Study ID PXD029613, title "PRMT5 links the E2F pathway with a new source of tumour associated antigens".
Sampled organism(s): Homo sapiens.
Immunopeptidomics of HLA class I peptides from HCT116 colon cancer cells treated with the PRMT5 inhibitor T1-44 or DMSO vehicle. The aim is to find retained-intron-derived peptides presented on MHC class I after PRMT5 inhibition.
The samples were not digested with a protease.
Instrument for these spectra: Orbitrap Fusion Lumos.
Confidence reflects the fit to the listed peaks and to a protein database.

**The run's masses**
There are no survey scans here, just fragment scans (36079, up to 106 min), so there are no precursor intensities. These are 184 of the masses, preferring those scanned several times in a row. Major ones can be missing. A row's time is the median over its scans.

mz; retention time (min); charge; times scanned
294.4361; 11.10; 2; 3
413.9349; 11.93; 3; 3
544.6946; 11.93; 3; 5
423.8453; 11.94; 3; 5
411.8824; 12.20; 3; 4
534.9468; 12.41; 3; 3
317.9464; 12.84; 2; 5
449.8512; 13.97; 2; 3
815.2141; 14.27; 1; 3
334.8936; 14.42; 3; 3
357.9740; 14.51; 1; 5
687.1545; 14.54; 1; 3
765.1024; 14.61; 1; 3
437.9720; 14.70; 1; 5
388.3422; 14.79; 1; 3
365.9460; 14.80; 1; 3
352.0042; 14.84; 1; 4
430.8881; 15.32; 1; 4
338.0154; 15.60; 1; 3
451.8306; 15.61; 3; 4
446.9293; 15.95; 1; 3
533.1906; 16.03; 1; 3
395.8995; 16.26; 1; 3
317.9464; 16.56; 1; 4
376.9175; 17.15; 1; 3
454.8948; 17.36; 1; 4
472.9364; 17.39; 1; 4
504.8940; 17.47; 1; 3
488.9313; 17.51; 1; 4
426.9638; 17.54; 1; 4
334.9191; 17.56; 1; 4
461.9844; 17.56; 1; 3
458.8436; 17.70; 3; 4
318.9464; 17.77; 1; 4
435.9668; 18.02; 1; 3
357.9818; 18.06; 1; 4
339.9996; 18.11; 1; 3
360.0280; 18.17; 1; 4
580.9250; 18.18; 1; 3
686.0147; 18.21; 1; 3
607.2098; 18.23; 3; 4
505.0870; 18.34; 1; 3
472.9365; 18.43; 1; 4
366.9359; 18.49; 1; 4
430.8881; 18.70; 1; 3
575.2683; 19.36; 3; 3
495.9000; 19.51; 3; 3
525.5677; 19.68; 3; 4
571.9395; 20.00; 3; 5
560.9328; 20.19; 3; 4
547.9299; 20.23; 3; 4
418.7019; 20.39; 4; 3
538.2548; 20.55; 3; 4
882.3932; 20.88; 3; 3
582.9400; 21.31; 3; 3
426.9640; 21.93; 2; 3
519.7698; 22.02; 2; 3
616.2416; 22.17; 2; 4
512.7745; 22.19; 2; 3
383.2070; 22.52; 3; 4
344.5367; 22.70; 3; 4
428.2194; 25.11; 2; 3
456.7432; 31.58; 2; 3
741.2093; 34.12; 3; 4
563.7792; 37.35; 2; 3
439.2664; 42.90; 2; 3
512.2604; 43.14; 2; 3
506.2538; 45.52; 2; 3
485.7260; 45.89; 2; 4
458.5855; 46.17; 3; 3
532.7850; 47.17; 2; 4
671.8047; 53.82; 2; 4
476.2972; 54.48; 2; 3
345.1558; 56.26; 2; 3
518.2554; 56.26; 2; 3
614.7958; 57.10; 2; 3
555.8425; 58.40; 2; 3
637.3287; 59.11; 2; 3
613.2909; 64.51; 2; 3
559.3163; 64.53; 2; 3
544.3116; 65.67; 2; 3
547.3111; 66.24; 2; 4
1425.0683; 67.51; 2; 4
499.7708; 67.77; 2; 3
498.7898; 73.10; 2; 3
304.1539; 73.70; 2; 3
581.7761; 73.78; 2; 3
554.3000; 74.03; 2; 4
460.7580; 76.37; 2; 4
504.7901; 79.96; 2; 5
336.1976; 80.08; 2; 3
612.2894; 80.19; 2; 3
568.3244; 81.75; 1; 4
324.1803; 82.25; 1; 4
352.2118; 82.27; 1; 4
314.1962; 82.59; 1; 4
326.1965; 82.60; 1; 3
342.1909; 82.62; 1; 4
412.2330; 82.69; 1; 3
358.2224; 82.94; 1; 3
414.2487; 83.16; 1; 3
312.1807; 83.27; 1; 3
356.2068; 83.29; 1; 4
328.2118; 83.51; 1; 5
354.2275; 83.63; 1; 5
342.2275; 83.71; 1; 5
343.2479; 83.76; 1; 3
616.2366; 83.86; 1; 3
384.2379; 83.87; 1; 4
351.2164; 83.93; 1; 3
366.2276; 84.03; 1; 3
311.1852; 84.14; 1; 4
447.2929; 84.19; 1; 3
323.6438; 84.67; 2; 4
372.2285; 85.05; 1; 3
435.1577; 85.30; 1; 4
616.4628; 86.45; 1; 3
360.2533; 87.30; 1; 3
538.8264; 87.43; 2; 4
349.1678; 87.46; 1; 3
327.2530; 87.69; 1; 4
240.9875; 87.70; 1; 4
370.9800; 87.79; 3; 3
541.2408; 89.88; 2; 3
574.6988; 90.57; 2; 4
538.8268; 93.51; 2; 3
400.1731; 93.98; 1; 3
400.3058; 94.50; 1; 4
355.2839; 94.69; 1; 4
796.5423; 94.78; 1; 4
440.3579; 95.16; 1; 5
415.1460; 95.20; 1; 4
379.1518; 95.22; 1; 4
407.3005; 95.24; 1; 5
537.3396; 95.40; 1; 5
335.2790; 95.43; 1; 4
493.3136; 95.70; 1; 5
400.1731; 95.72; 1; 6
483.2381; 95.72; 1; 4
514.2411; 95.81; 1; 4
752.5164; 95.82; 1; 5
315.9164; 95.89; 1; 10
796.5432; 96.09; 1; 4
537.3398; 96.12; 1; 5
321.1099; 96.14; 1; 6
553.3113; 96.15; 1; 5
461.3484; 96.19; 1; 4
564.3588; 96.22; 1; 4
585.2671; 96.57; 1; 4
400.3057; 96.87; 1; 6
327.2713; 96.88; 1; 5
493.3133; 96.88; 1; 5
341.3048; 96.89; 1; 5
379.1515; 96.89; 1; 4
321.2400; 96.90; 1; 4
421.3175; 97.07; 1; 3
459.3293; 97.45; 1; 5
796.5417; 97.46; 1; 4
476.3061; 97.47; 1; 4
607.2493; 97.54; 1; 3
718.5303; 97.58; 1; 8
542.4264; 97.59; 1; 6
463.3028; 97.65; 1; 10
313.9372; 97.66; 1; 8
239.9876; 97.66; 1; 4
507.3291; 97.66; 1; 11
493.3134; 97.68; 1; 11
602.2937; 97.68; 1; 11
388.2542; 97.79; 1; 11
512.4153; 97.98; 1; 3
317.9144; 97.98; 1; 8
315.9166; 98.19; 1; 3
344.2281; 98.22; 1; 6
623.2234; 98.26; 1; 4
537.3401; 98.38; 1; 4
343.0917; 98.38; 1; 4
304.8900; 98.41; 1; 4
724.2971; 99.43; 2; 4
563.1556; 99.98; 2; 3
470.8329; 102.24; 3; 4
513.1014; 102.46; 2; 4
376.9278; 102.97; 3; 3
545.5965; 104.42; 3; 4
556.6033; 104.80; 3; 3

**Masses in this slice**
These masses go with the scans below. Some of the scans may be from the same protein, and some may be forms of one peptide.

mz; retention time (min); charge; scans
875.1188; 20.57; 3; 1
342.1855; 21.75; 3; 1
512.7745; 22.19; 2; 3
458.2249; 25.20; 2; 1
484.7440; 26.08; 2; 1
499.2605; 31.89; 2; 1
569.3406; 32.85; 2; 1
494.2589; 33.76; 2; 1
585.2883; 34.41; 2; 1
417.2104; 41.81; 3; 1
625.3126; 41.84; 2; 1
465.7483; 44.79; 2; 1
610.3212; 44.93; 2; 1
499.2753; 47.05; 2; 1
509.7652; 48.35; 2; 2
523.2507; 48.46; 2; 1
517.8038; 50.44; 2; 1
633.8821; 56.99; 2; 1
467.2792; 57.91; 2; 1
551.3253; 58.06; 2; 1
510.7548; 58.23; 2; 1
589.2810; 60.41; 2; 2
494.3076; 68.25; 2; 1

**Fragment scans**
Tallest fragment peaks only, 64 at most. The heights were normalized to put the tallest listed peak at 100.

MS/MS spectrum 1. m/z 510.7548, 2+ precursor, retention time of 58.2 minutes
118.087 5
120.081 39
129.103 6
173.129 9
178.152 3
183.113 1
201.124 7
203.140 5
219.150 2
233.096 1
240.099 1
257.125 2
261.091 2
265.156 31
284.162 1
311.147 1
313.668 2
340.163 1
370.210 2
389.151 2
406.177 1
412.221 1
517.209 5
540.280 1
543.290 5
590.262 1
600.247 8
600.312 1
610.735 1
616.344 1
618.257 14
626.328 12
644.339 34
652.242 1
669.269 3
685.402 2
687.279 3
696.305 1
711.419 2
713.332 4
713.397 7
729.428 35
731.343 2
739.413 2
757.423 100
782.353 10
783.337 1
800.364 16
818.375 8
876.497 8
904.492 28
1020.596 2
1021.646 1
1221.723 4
Best hit: MEQQTISIA
Confidence in the match: 0.55
Alternatives: MEQQTLSIA (0.35)
Leucine and isoleucine cannot be told apart here.
Source protein: DNA replication licensing factor MCM5 (MCM5, P33992) (or a close relative)
Peak annotations (top candidate): y2+ at 203.140, a2+ at 233.096, b2+ at 261.091, b3+ at 389.151, b4+ at 517.209, a5+ at 590.262, b5-H2O+ at 600.247, b5+ at 618.257, b6-H2O+ at 713.332, b6+ at 731.343, b7-H2O+ at 800.364, b7+ at 818.375

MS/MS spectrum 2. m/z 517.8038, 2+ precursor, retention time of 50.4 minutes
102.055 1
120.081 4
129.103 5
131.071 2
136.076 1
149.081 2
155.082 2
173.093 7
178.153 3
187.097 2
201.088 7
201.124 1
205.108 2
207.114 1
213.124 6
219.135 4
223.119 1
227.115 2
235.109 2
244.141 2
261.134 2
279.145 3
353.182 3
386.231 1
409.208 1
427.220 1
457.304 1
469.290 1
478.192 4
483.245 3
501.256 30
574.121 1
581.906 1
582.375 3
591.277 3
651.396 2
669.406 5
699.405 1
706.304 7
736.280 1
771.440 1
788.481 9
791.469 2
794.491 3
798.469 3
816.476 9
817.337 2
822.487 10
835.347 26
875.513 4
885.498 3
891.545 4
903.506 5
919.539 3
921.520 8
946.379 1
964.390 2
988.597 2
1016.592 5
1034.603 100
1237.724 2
Best hit: SRPKLSFSL
Confidence in the match: 0.90
Alternatives: none
Source protein: Arginine and glutamate-rich protein 1 (ARGLU1, Q9NWB6)
Peak annotations: immonium F at 120.081, y2-H2O+ at 201.124, y2+ at 219.135, b2-NH3+ at 227.115, b2+ at 244.141, b4+ at 469.290, b5+ at 582.375, b6-H2O+ at 651.396, b6+ at 669.406, a7+ at 788.481, y7+ at 791.469, b7-H2O+ at 798.469, b7+ at 816.476, a8+ at 875.513, b8-H2O+ at 885.498, b8+ at 903.506, parent+ at 1034.603

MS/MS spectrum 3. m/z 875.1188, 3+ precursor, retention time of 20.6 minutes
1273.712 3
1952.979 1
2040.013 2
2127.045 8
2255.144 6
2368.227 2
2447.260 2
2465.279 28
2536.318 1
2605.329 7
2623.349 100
Best hit: SAPLKSSGQHQNDKGKNVRQRNSS
Confidence in the match: 0.90
Alternatives: none
Source protein: Basigin (BSG, P35613)
Peak annotations: y11+ at 1273.712, y17+ at 1952.979, y18+ at 2040.013, y19+ at 2127.045, y20+ at 2255.144, y21+ at 2368.227, y22-H2O+ at 2447.260, y22+ at 2465.279, y23+ at 2536.318, parent+ at 2623.349

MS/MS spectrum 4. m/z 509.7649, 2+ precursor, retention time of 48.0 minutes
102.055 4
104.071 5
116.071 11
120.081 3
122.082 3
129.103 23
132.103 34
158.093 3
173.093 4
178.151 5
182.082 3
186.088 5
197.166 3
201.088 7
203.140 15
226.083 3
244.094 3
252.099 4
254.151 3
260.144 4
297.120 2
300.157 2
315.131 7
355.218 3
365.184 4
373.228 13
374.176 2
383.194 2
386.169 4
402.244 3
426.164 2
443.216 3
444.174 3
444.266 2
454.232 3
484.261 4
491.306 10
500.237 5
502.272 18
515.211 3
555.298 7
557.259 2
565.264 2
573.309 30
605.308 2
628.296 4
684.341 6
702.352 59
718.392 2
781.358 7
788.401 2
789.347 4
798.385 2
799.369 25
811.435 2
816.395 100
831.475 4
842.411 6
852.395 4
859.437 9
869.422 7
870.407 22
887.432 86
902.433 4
Best hit: KMLEAENAL
Confidence in the match: 0.99
Alternatives: none
Source protein: Rho GTPase-activating protein 29 (ARHGAP29, Q52LW3)
Peak annotations: immonium E at 102.055, y1+ at 132.103, int(NA-CO) at 158.093, int(EA-CO) at 173.093, int(NA) at 186.088, int(EA) at 201.088, y2+ at 203.140, int(EN-H2O) at 226.083, int(EN) at 244.094, b2+ at 260.144, int(AEN-H2O) at 297.120, y3-NH3+ at 300.157, int(AEN) at 315.131, b3-H2O+ at 355.218, b3+ at 373.228, int(MLE) at 374.176, int(AENA) at 386.169, int(LEAE) at 443.216, int(EAEN) at 444.174, b4-H2O+ at 484.261, y5-NH3+ at 500.237, b4+ at 502.272, b5-H2O+ at 555.298, b5+ at 573.309, y6-H2O+ at 628.296, b6-H2O+ at 684.341, b6+ at 702.352, a7+ at 788.401, b7-H2O+ at 798.385, b7-NH3+ at 799.369, b7+ at 816.395, a8+ at 859.437, b8-H2O+ at 869.422, b8-NH3+ at 870.407, b8+ at 887.432

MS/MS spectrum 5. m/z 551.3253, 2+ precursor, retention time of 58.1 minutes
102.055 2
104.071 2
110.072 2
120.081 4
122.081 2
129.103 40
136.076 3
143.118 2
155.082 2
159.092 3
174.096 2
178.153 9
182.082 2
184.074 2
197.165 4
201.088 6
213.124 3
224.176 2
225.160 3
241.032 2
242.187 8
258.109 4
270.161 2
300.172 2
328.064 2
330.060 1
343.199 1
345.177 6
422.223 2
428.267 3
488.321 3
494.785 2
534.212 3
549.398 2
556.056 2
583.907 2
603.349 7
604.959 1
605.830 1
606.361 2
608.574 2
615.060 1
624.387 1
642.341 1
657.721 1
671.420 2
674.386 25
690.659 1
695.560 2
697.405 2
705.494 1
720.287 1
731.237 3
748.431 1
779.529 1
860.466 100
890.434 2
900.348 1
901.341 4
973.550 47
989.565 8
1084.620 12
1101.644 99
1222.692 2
Best hit: KLWADRISL
Confidence in the match: 0.99
Alternatives: none
Source protein: Trafficking protein particle complex subunit 11 (TRAPPC11, Q7Z392)
Peak annotations: immonium W at 159.092, b2-H2O+ at 224.176, b2-NH3+ at 225.160, b2+ at 242.187, int(LW) at 300.172, y7-NH3++ at 422.223, b3+ at 428.267, y4+ at 488.321, y5+ at 603.349, y6+ at 674.386, y7+ at 860.466, y8+ at 973.550, parent+ at 1101.644

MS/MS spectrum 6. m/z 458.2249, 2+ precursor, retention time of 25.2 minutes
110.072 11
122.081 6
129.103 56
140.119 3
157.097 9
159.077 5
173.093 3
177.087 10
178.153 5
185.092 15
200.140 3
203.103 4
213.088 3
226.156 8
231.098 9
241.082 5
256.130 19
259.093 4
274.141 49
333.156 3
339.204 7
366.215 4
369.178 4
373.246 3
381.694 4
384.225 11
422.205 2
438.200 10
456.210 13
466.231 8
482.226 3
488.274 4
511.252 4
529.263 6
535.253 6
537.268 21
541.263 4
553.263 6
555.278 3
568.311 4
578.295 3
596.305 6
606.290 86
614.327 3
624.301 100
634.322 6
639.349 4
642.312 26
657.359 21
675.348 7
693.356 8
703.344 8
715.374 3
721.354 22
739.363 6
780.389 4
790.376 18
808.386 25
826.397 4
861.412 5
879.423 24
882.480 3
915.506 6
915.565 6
Best hit: EEKPASPSA
Confidence in the match: 0.99
Alternatives: none
Source protein: Rho GTPase-activating protein 29 (ARHGAP29, Q52LW3)
Peak annotations: int(SP-CO) at 157.097, y2-H2O+ at 159.077, y2+ at 177.087, int(SP) at 185.092, int(KP) at 226.156, a2+ at 231.098, b2-H2O+ at 241.082, y3-H2O+ at 256.130, b2+ at 259.093, y3+ at 274.141, b3-H2O+ at 369.178, int(KPAS) at 384.225, b4-H2O+ at 466.231, y6-H2O+ at 511.252, y6+ at 529.263, b5-H2O+ at 537.268, b5+ at 555.278, b6-H2O+ at 624.301, y7-H2O+ at 639.349, b6+ at 642.312, y7+ at 657.359, b7-H2O+ at 721.354, b7+ at 739.363, b8-H2O+ at 808.386, b8+ at 826.397

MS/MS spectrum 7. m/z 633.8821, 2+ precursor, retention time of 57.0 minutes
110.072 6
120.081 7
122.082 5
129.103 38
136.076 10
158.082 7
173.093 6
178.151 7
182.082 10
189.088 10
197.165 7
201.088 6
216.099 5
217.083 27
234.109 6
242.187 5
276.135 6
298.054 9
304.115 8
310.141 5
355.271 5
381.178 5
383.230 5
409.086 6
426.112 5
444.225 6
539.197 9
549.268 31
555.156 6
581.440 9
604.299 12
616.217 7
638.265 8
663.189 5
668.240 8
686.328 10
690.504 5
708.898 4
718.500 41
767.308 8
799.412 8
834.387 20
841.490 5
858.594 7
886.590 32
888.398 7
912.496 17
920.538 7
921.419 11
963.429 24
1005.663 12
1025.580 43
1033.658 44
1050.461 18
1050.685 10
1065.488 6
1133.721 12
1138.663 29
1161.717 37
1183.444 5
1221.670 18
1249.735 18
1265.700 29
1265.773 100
Best hit: KLLLLHPAFQS
Confidence in the match: 0.99
Alternatives: none
Source protein: Metal cation symporter ZIP14 (SLC39A14, Q15043)
Peak annotations: immonium H at 110.072, immonium F at 120.081, y2-H2O+ at 216.099, y2-NH3+ at 217.083, y2+ at 234.109, b2+ at 242.187, int(FQ) at 276.135, b3+ at 355.271, y3+ at 381.178, int(PAFQ) at 444.225, y5+ at 549.268, b5+ at 581.440, y6+ at 686.328, a6+ at 690.504, b6+ at 718.500, y7+ at 799.412, a8+ at 858.594, b8+ at 886.590, y8+ at 912.496, a9+ at 1005.663, y9+ at 1025.580, b9+ at 1033.658, a10+ at 1133.721, y10+ at 1138.663, b10+ at 1161.717

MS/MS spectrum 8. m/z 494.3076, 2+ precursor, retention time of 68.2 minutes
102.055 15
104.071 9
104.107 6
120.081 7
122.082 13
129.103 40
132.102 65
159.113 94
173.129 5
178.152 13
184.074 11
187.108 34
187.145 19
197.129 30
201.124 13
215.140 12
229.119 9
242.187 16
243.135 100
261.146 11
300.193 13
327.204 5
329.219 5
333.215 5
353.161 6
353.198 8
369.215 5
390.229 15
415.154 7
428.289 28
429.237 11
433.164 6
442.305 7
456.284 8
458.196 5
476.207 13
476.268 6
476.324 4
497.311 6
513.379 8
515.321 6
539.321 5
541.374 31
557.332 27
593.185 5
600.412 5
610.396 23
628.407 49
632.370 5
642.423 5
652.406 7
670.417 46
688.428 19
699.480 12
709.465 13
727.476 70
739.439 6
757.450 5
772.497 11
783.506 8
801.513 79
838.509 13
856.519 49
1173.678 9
Best hit: SVLKSLVEI
Confidence in the match: 0.99
Alternatives: none
Source protein: Importin-5 (IPO5, O00410)
Peak annotations: immonium E at 102.055, y1+ at 132.102, a2+ at 159.113, int(SL-CO) at 173.129, b2+ at 187.108, int(SL) at 201.124, int(VE) at 229.119, int(LK) at 242.187, y2-H2O+ at 243.135, y2+ at 261.146, b3+ at 300.193, int(LKS) at 329.219, b4+ at 428.289, int(SLVE) at 429.237, int(LKSL) at 442.305, b5-H2O+ at 497.311, b5+ at 515.321, a6+ at 600.412, b6-H2O+ at 610.396, b6+ at 628.407, y6-H2O+ at 670.417, y6+ at 688.428, a7+ at 699.480, b7-H2O+ at 709.465, b7+ at 727.476, y7-H2O+ at 783.506, y7+ at 801.513, b8-H2O+ at 838.509, b8+ at 856.519

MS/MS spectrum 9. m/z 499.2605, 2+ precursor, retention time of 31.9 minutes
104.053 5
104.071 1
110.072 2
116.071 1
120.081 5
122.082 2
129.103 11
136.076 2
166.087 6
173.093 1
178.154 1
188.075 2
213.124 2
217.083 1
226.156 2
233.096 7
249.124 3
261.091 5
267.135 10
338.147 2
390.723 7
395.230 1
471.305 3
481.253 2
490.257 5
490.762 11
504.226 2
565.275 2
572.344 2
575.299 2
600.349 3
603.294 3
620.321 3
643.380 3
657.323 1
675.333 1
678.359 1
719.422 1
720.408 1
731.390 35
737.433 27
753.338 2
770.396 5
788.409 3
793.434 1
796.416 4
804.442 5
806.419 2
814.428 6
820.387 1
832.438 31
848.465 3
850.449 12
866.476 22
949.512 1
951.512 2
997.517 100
Best hit: MESRVKTF
Confidence in the match: 0.99
Alternatives: none
Source protein: WD repeat-containing protein 43 (WDR43, Q15061)
Peak annotations: immonium M at 104.053, immonium F at 120.081, y1+ at 166.087, int(ES) at 217.083, a2+ at 233.096, y2-H2O+ at 249.124, b2+ at 261.091, y2+ at 267.135, y3+ at 395.230, int(SRVK) at 471.305, parent-H2O++ at 490.257, b4+ at 504.226, a5+ at 575.299, b5+ at 603.294, y6-H2O+ at 719.422, y6-NH3+ at 720.408, b6+ at 731.390, y6+ at 737.433, a7+ at 804.442, b7-H2O+ at 814.428, b7+ at 832.438, y7-H2O+ at 848.465, y7+ at 866.476, parent+ at 997.517

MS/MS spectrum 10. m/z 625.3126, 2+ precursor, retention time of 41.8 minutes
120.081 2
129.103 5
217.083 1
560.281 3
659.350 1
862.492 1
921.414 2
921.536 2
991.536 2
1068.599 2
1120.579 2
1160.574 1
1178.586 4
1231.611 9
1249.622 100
Best hit: EEEEFRRLAA
Confidence in the match: 0.90
Alternatives: none
Source protein: DNA replication licensing factor MCM5 (MCM5, P33992)
Peak annotations: immonium F at 120.081, y7+ at 862.492, y8+ at 991.536, y9+ at 1120.579, b9+ at 1160.574, parent+ at 1249.622

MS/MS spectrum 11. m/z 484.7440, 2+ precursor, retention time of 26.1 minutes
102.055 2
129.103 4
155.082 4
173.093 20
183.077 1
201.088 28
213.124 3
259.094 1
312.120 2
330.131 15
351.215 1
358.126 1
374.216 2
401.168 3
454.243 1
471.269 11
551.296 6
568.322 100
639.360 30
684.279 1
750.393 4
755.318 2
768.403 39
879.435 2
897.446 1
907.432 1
Best hit: AEEAAPRAPG
Confidence in the match: 0.65
Alternatives: AEAEAPRAPG (0.05); something else (0.30)
These differ by one swap of neighbours.
Peak annotations (top candidate): immonium E at 102.055, y2-H2O+ at 155.082, y2+ at 173.093, b2-H2O+ at 183.077, b2+ at 201.088, int(EE) at 259.094, b3-H2O+ at 312.120, b3+ at 330.131, b4+ at 401.168, y6-NH3+ at 551.296, y6+ at 568.322, y7+ at 639.360, y8-H2O+ at 750.393, y8+ at 768.403, y9-H2O+ at 879.435, y9+ at 897.446

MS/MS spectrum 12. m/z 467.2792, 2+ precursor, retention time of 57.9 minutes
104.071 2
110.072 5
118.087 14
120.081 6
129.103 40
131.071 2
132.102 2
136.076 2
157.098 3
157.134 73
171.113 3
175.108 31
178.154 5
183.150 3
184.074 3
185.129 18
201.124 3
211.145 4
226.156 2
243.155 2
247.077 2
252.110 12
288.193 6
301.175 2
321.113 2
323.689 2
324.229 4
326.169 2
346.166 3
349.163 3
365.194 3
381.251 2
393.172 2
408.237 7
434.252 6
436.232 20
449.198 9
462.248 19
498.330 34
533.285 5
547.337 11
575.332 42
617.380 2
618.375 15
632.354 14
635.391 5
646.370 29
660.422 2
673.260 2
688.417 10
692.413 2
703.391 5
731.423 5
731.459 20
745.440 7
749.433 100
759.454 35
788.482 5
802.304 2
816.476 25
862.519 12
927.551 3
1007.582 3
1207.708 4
Best hit: ALGGHPLLGV
Confidence in the match: 0.99
Alternatives: none
Source protein: Dickkopf-related protein 1 (DKK1, O94907)
Peak annotations: immonium H at 110.072, y1+ at 118.087, y2-H2O+ at 157.098, a2+ at 157.134, int(LG) at 171.113, y2+ at 175.108, int(PL-CO) at 183.150, b2+ at 185.129, int(PL) at 211.145, int(GGH) at 252.110, y3+ at 288.193, b7++ at 323.689, int(PLL) at 324.229, int(GGHP) at 349.163, int(LGGH) at 365.194, int(PLLG) at 381.251, a5+ at 408.237, b5+ at 436.232, y5+ at 498.330, b6+ at 533.285, a7+ at 618.375, y6+ at 635.391, b7+ at 646.370, y7+ at 692.413, a8+ at 731.459, y8+ at 749.433, b8+ at 759.454, a9+ at 788.482, b9+ at 816.476, y9+ at 862.519

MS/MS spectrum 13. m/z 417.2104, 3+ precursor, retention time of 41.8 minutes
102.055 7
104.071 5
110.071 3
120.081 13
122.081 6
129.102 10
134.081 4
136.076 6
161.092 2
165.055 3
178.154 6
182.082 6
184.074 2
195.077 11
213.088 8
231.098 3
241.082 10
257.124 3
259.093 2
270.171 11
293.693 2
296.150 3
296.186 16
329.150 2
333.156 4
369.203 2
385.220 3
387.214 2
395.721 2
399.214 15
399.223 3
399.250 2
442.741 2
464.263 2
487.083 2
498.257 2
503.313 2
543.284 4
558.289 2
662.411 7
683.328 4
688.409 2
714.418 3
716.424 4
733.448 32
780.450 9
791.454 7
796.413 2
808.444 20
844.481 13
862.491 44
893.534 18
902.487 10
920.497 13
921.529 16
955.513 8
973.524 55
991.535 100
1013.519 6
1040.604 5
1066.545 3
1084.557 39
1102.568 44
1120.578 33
Same neutral mass as scan 10, at another charge and at about the same time. Shared peaks include that scan's y7+, y8+ and y9+.
Best hit: EEEEFRRLAA
Confidence in the match: 0.99
Alternatives: none
Source protein: DNA replication licensing factor MCM5 (MCM5, P33992)
Peak annotations: a1+ at 102.055, immonium F at 120.081, y2+ at 161.092, a2+ at 231.098, b2-H2O+ at 241.082, b2+ at 259.093, y5++ at 293.693, y6-NH3+ at 716.424, y6+ at 733.448, y7-H2O+ at 844.481, y7+ at 862.491, y8-H2O+ at 973.524, y8+ at 991.535, y9-H2O+ at 1102.568, y9+ at 1120.578

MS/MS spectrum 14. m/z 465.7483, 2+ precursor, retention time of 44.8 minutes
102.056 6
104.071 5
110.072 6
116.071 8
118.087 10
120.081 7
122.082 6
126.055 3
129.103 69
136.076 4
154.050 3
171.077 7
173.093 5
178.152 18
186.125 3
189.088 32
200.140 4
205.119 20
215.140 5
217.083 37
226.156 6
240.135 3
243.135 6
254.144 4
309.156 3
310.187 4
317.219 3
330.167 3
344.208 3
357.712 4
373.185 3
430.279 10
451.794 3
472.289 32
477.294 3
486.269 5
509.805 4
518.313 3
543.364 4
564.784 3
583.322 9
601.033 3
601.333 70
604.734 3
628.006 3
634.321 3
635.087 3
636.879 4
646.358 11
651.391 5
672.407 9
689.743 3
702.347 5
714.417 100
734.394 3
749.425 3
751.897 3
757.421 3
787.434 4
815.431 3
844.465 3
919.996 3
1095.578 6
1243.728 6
Best hit: SEIESRLP
Confidence in the match: 0.99
Alternatives: none
Source protein: Transcription factor RFX3 (RFX3, P48380)
Peak annotations: immonium E at 102.056, y1+ at 116.071, a2+ at 189.088, int(EI-CO) at 215.140, b2+ at 217.083, int(EI) at 243.135, b3+ at 330.167, y6++ at 357.712, int(ESR) at 373.185, y4+ at 472.289, int(IESR) at 486.269, y5-H2O+ at 583.322, y5+ at 601.333, b6+ at 702.347, y6+ at 714.417, a7+ at 787.434, b7+ at 815.431

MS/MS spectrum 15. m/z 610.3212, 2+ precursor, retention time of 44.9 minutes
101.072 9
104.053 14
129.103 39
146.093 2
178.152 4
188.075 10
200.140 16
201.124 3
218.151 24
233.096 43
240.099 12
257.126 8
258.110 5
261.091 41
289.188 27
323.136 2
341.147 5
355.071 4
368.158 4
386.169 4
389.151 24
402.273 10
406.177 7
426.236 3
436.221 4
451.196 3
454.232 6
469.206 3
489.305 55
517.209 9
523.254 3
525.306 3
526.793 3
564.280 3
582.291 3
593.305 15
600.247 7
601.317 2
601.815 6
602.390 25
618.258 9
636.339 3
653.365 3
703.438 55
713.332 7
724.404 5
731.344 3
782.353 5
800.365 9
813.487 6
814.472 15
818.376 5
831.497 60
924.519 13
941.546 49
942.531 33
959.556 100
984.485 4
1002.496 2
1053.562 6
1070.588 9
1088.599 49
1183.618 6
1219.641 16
Best hit: MEQQTISIAKA
Confidence in the match: 0.60
Alternatives: MEQQTLSIAKA (0.35)
Leucine and isoleucine cannot be told apart here.
Source protein: DNA replication licensing factor MCM5 (MCM5, P33992) (or a close relative)
Peak annotations (top candidate): immonium Q at 101.072, immonium M at 104.053, y2-H2O+ at 200.140, y2-NH3+ at 201.124, y2+ at 218.151, a2+ at 233.096, int(EQ-H2O) at 240.099, int(QQ) at 257.126, int(EQ) at 258.110, b2+ at 261.091, y3+ at 289.188, int(EQQ-H2O) at 368.158, int(EQQ) at 386.169, b3+ at 389.151, y4+ at 402.273, y5+ at 489.305, b4+ at 517.209, b5-H2O+ at 600.247, parent-H2O++ at 601.317, parent-NH3++ at 601.815, y6+ at 602.390, b5+ at 618.258, y7+ at 703.438, b6-H2O+ at 713.332, b6+ at 731.344, b7-H2O+ at 800.365, y8-H2O+ at 813.487, y8-NH3+ at 814.472, b7+ at 818.376, y8+ at 831.497, y9-H2O+ at 941.546, y9-NH3+ at 942.531, y9+ at 959.556, b9-H2O+ at 984.485, b9+ at 1002.496, y10-H2O+ at 1070.588, y10+ at 1088.599, parent+ at 1219.641

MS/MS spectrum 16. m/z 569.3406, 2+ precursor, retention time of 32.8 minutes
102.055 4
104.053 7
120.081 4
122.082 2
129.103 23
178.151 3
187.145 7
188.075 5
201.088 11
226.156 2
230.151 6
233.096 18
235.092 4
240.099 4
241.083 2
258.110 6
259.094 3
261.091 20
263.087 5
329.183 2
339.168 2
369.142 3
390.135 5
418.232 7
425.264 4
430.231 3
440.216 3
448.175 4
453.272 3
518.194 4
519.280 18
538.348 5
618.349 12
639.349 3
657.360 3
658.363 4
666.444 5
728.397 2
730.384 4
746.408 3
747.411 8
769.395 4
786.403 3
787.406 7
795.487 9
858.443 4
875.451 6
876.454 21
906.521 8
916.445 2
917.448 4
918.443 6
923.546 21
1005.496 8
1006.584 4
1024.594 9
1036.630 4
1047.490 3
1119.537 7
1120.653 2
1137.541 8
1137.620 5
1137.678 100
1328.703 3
Best hit: TLQEKIHRL
Confidence in the match: 0.90
Alternatives: none
Source protein: Centrosomal protein CEP57L1 (CEP57L1, Q8IYX8)
Peak annotations: immonium E at 102.055, a2+ at 187.145, y3+ at 425.264, y7-H2O++ at 453.272, y4+ at 538.348, y5+ at 666.444, y6+ at 795.487, y7-NH3+ at 906.521, y7+ at 923.546, b8+ at 1006.584, y8+ at 1036.630, parent+ at 1137.678
Probable second peptide in the scan: MEEQVTKAEA, 2+, precursor 568.27. Ions: b2+ at 261.091, b3+ at 390.135, y4+ at 418.232, b4+ at 518.194, y5+ at 519.280, y6+ at 618.349, y7+ at 746.408, y8+ at 875.451, b8+ at 917.448

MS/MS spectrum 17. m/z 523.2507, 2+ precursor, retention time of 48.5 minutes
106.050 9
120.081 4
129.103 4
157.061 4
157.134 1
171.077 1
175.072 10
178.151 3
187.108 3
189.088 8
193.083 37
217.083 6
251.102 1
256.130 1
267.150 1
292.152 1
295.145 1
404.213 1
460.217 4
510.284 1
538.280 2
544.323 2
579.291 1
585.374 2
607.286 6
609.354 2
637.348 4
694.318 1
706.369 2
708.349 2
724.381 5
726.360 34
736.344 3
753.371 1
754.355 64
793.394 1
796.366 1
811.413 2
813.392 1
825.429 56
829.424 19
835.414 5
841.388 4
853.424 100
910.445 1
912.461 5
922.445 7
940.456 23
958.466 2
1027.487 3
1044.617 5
Best hit: SESRFFVSS
Confidence in the match: 0.99
Alternatives: none
Source protein: Basigin (BSG, P35613)
Peak annotations: y1+ at 106.050, immonium F at 120.081, y2-H2O+ at 175.072, int(VS) at 187.108, a2+ at 189.088, y2+ at 193.083, b2+ at 217.083, int(FF-CO) at 267.150, y3+ at 292.152, int(FF) at 295.145, b4+ at 460.217, int(SRFF) at 538.280, a5+ at 579.291, b5+ at 607.286, y6-H2O+ at 724.381, a6+ at 726.360, b6-H2O+ at 736.344, b6+ at 754.355, y7-H2O+ at 811.413, a7+ at 825.429, y7+ at 829.424, b7-H2O+ at 835.414, b7+ at 853.424, a8+ at 912.461, b8-H2O+ at 922.445, b8+ at 940.456, y8+ at 958.466

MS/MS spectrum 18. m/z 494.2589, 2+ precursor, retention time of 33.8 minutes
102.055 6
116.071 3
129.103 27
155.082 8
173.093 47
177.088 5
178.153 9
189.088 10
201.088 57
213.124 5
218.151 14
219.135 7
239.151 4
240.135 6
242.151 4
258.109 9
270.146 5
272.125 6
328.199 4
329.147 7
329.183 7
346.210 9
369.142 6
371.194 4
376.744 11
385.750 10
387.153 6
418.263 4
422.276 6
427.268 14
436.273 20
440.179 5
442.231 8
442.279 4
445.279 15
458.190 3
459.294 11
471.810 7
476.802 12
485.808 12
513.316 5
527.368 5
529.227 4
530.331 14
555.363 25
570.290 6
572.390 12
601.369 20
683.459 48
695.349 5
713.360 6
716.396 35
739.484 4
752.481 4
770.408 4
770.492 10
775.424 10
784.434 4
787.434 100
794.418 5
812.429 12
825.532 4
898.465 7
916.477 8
Best hit: AEQEALQAK
Confidence in the match: 0.99
Alternatives: none
Source protein: Potassium voltage-gated channel subfamily E member 2 (KCNE2, Q9Y6J6)
Peak annotations: immonium E at 102.055, y1-H2O+ at 129.103, a2+ at 173.093, b2+ at 201.088, y2+ at 218.151, y3-H2O+ at 328.199, b3+ at 329.147, y3-NH3+ at 329.183, y3+ at 346.210, int(EQE-H2O) at 369.142, int(EQE) at 387.153, b4-H2O+ at 440.179, int(QEAL) at 442.231, b4+ at 458.190, y4+ at 459.294, b5+ at 529.227, y5+ at 530.331, y7-NH3+ at 770.408, y7+ at 787.434, y8-H2O+ at 898.465, y8+ at 916.477

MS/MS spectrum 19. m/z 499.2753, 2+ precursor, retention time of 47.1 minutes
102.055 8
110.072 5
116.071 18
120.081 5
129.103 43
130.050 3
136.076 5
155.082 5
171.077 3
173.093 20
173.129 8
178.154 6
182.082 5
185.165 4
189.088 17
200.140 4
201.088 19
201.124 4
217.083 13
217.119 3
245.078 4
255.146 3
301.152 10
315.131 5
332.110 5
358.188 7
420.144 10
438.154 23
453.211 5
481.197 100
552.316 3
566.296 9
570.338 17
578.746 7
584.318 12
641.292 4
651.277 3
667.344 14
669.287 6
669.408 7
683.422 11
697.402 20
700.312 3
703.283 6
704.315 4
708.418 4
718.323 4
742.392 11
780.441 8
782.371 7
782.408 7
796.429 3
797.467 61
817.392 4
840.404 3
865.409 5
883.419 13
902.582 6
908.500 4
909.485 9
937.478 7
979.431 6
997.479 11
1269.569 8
Best hit: AENIRLPNA
Confidence in the match: 0.99
Alternatives: none
Source protein: Integrin alpha-6 (ITGA6, P23229)
Peak annotations: immonium E at 102.055, a2+ at 173.093, b2+ at 201.088, y3+ at 301.152, b3+ at 315.131, y5+ at 570.338, b5+ at 584.318, a6+ at 669.408, y6+ at 683.422, b6+ at 697.402, y7-NH3+ at 780.441, y7+ at 797.467, b8+ at 908.500, y8-NH3+ at 909.485
Probable second peptide in the scan: SEDISHITP, 2+, precursor 499.74. Ions: y1+ at 116.071, b2+ at 217.083, y2+ at 217.119, b3+ at 332.110, b6+ at 669.287, b7+ at 782.371, y7+ at 782.408, b8+ at 883.419

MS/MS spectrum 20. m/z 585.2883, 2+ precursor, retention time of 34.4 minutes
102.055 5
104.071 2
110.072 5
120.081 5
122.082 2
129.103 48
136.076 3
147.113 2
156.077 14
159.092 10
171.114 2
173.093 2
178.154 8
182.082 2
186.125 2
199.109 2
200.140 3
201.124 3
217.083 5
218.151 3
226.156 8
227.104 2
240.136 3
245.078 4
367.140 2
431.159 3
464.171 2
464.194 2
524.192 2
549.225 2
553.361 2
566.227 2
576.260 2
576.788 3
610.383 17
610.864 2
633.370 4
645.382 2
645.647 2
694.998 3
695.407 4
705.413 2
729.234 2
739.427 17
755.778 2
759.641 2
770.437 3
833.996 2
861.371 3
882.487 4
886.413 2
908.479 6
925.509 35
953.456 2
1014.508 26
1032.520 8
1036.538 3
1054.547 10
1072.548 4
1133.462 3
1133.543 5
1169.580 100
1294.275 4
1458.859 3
Best hit: DEWEGLRKH
Confidence in the match: 0.99
Alternatives: none
Source protein: RNA helicase aquarius (AQR, O60306)
Peak annotations: immonium E at 102.055, immonium H at 110.072, y1+ at 156.077, immonium W at 159.092, a2+ at 217.083, b2+ at 245.078, b3+ at 431.159, y4+ at 553.361, y5+ at 610.383, y6+ at 739.427, b7+ at 886.413, y7-NH3+ at 908.479, y7+ at 925.509, b8+ at 1014.508, y8-H2O+ at 1036.538, y8+ at 1054.547, parent+ at 1169.580

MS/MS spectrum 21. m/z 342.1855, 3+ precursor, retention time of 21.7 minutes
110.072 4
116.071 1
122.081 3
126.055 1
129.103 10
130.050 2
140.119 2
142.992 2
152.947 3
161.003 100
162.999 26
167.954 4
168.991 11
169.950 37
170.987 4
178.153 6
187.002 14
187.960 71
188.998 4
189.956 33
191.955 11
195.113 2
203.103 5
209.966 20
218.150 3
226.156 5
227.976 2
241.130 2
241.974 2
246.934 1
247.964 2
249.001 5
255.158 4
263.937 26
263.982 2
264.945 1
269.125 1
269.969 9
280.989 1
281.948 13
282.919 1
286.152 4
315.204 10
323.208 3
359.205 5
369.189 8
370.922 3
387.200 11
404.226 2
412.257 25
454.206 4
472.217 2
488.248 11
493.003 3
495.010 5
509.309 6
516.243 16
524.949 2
Best hit: RETEPPPKA
Confidence in the match: 0.99
Alternatives: none
Source protein: DNA ligase 1 (LIG1, P18858)
Peak annotations: y2+ at 218.150, y5++ at 255.158, b2-NH3+ at 269.125, b2+ at 286.152, y3+ at 315.204, a3+ at 359.205, b3-H2O+ at 369.189, b3+ at 387.200, y4+ at 412.257, a4+ at 488.248, y5+ at 509.309, b4+ at 516.243

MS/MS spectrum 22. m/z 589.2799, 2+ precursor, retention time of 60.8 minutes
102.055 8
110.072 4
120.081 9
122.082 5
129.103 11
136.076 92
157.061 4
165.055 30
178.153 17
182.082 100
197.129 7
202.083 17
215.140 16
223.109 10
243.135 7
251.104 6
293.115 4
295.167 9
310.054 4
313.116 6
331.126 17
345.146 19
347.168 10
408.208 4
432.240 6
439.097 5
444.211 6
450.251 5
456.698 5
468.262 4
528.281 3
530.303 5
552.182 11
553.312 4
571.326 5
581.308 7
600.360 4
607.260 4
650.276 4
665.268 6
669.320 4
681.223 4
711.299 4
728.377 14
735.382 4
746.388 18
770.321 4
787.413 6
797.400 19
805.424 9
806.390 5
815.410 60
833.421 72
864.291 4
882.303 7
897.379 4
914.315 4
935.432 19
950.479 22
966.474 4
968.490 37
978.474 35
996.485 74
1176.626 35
Best hit: ELERAFSYY
Confidence in the match: 0.99
Alternatives: none
Source protein: Serine/arginine-rich splicing factor 7 (SRSF7, Q16629)
Peak annotations: a1+ at 102.055, immonium F at 120.081, immonium Y at 136.076, y1+ at 182.082, a2+ at 215.140, int(SY-CO) at 223.109, b2+ at 243.135, int(SY) at 251.104, y2+ at 345.146, b7-H2O++ at 408.208, b4+ at 528.281, b5-H2O+ at 581.308, b6-H2O+ at 728.377, b6+ at 746.388, a7+ at 805.424, y6+ at 806.390, b7-H2O+ at 815.410, b7+ at 833.421, y7+ at 935.432, a8+ at 968.490, b8-H2O+ at 978.474, b8+ at 996.485

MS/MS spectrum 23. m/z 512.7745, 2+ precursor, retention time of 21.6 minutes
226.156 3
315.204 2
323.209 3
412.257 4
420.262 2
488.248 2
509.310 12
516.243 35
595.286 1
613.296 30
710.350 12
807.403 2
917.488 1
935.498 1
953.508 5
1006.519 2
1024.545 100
Same neutral mass as scan 21, in a different charge state and at about the same time. Shared peaks include scan 21's b4+, y3+, y4+ and y5+.
Best hit: RETEPPPKA
Confidence in the match: 0.99
Alternatives: none
Source protein: DNA ligase 1 (LIG1, P18858)
Peak annotations: int(PK) at 226.156, y3+ at 315.204, int(PPK) at 323.209, y4+ at 412.257, int(PPPK) at 420.262, a4+ at 488.248, y5+ at 509.310, b4+ at 516.243, b5-H2O+ at 595.286, b5+ at 613.296, b6+ at 710.350, b7+ at 807.403, b8-H2O+ at 917.488, b8+ at 935.498, parent+ at 1024.545

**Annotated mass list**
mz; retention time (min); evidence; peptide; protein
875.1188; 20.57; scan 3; SAPLKSSGQHQNDKGKNVRQRNSS; BSG
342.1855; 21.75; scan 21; RETEPPPKA; LIG1
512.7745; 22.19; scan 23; RETEPPPKA; LIG1
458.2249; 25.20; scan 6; EEKPASPSA; ARHGAP29
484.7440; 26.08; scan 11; AEEAAPRAPG (uncertain); -
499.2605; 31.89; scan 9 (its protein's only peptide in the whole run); MESRVKTF; WDR43 (rests on one peptide)
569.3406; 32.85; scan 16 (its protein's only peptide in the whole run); TLQEKIHRL; CEP57L1 (rests on one peptide)
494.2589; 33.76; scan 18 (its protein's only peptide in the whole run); AEQEALQAK; KCNE2 (rests on one peptide)
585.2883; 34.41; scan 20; DEWEGLRKH; AQR
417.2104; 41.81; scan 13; EEEEFRRLAA; MCM5
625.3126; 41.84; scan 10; EEEEFRRLAA; MCM5
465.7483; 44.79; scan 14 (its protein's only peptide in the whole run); SEIESRLP; RFX3 (rests on one peptide)
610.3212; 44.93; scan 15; MEQQTISIAKA (I or L uncertain); MCM5 (or a close relative)
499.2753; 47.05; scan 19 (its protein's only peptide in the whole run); AENIRLPNA; ITGA6 (rests on one peptide)
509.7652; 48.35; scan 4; KMLEAENAL; ARHGAP29
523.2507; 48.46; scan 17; SESRFFVSS; BSG
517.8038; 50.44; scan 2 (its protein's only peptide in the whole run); SRPKLSFSL; ARGLU1 (rests on one peptide)
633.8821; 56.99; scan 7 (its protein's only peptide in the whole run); KLLLLHPAFQS; SLC39A14 (rests on one peptide)
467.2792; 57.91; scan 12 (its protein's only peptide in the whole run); ALGGHPLLGV; DKK1 (rests on one peptide)
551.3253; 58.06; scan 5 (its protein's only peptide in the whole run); KLWADRISL; TRAPPC11 (rests on one peptide)
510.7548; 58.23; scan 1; MEQQTISIA (I or L uncertain); MCM5 (or a close relative)
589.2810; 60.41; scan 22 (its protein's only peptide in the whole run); ELERAFSYY; SRSF7 (rests on one peptide)
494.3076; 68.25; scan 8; SVLKSLVEI; IPO5

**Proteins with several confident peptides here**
- Scans 1, 10, 13 and 15: 3 peptides of DNA replication licensing factor MCM5 (MCM5, P33992). These scans cover residues 318-327 and 462-472 of its 734 residues. 2 of the peptides could also come from a close relative.
- Scans 3 and 17: 2 peptides of Basigin (BSG, P35613). These scans cover residues 270-278 and 362-385 of its 385 residues.
- Scans 4 and 6: 2 peptides of Rho GTPase-activating protein 29 (ARHGAP29, Q52LW3). These scans cover residues 317-325 and 1180-1188 of its 1261 residues.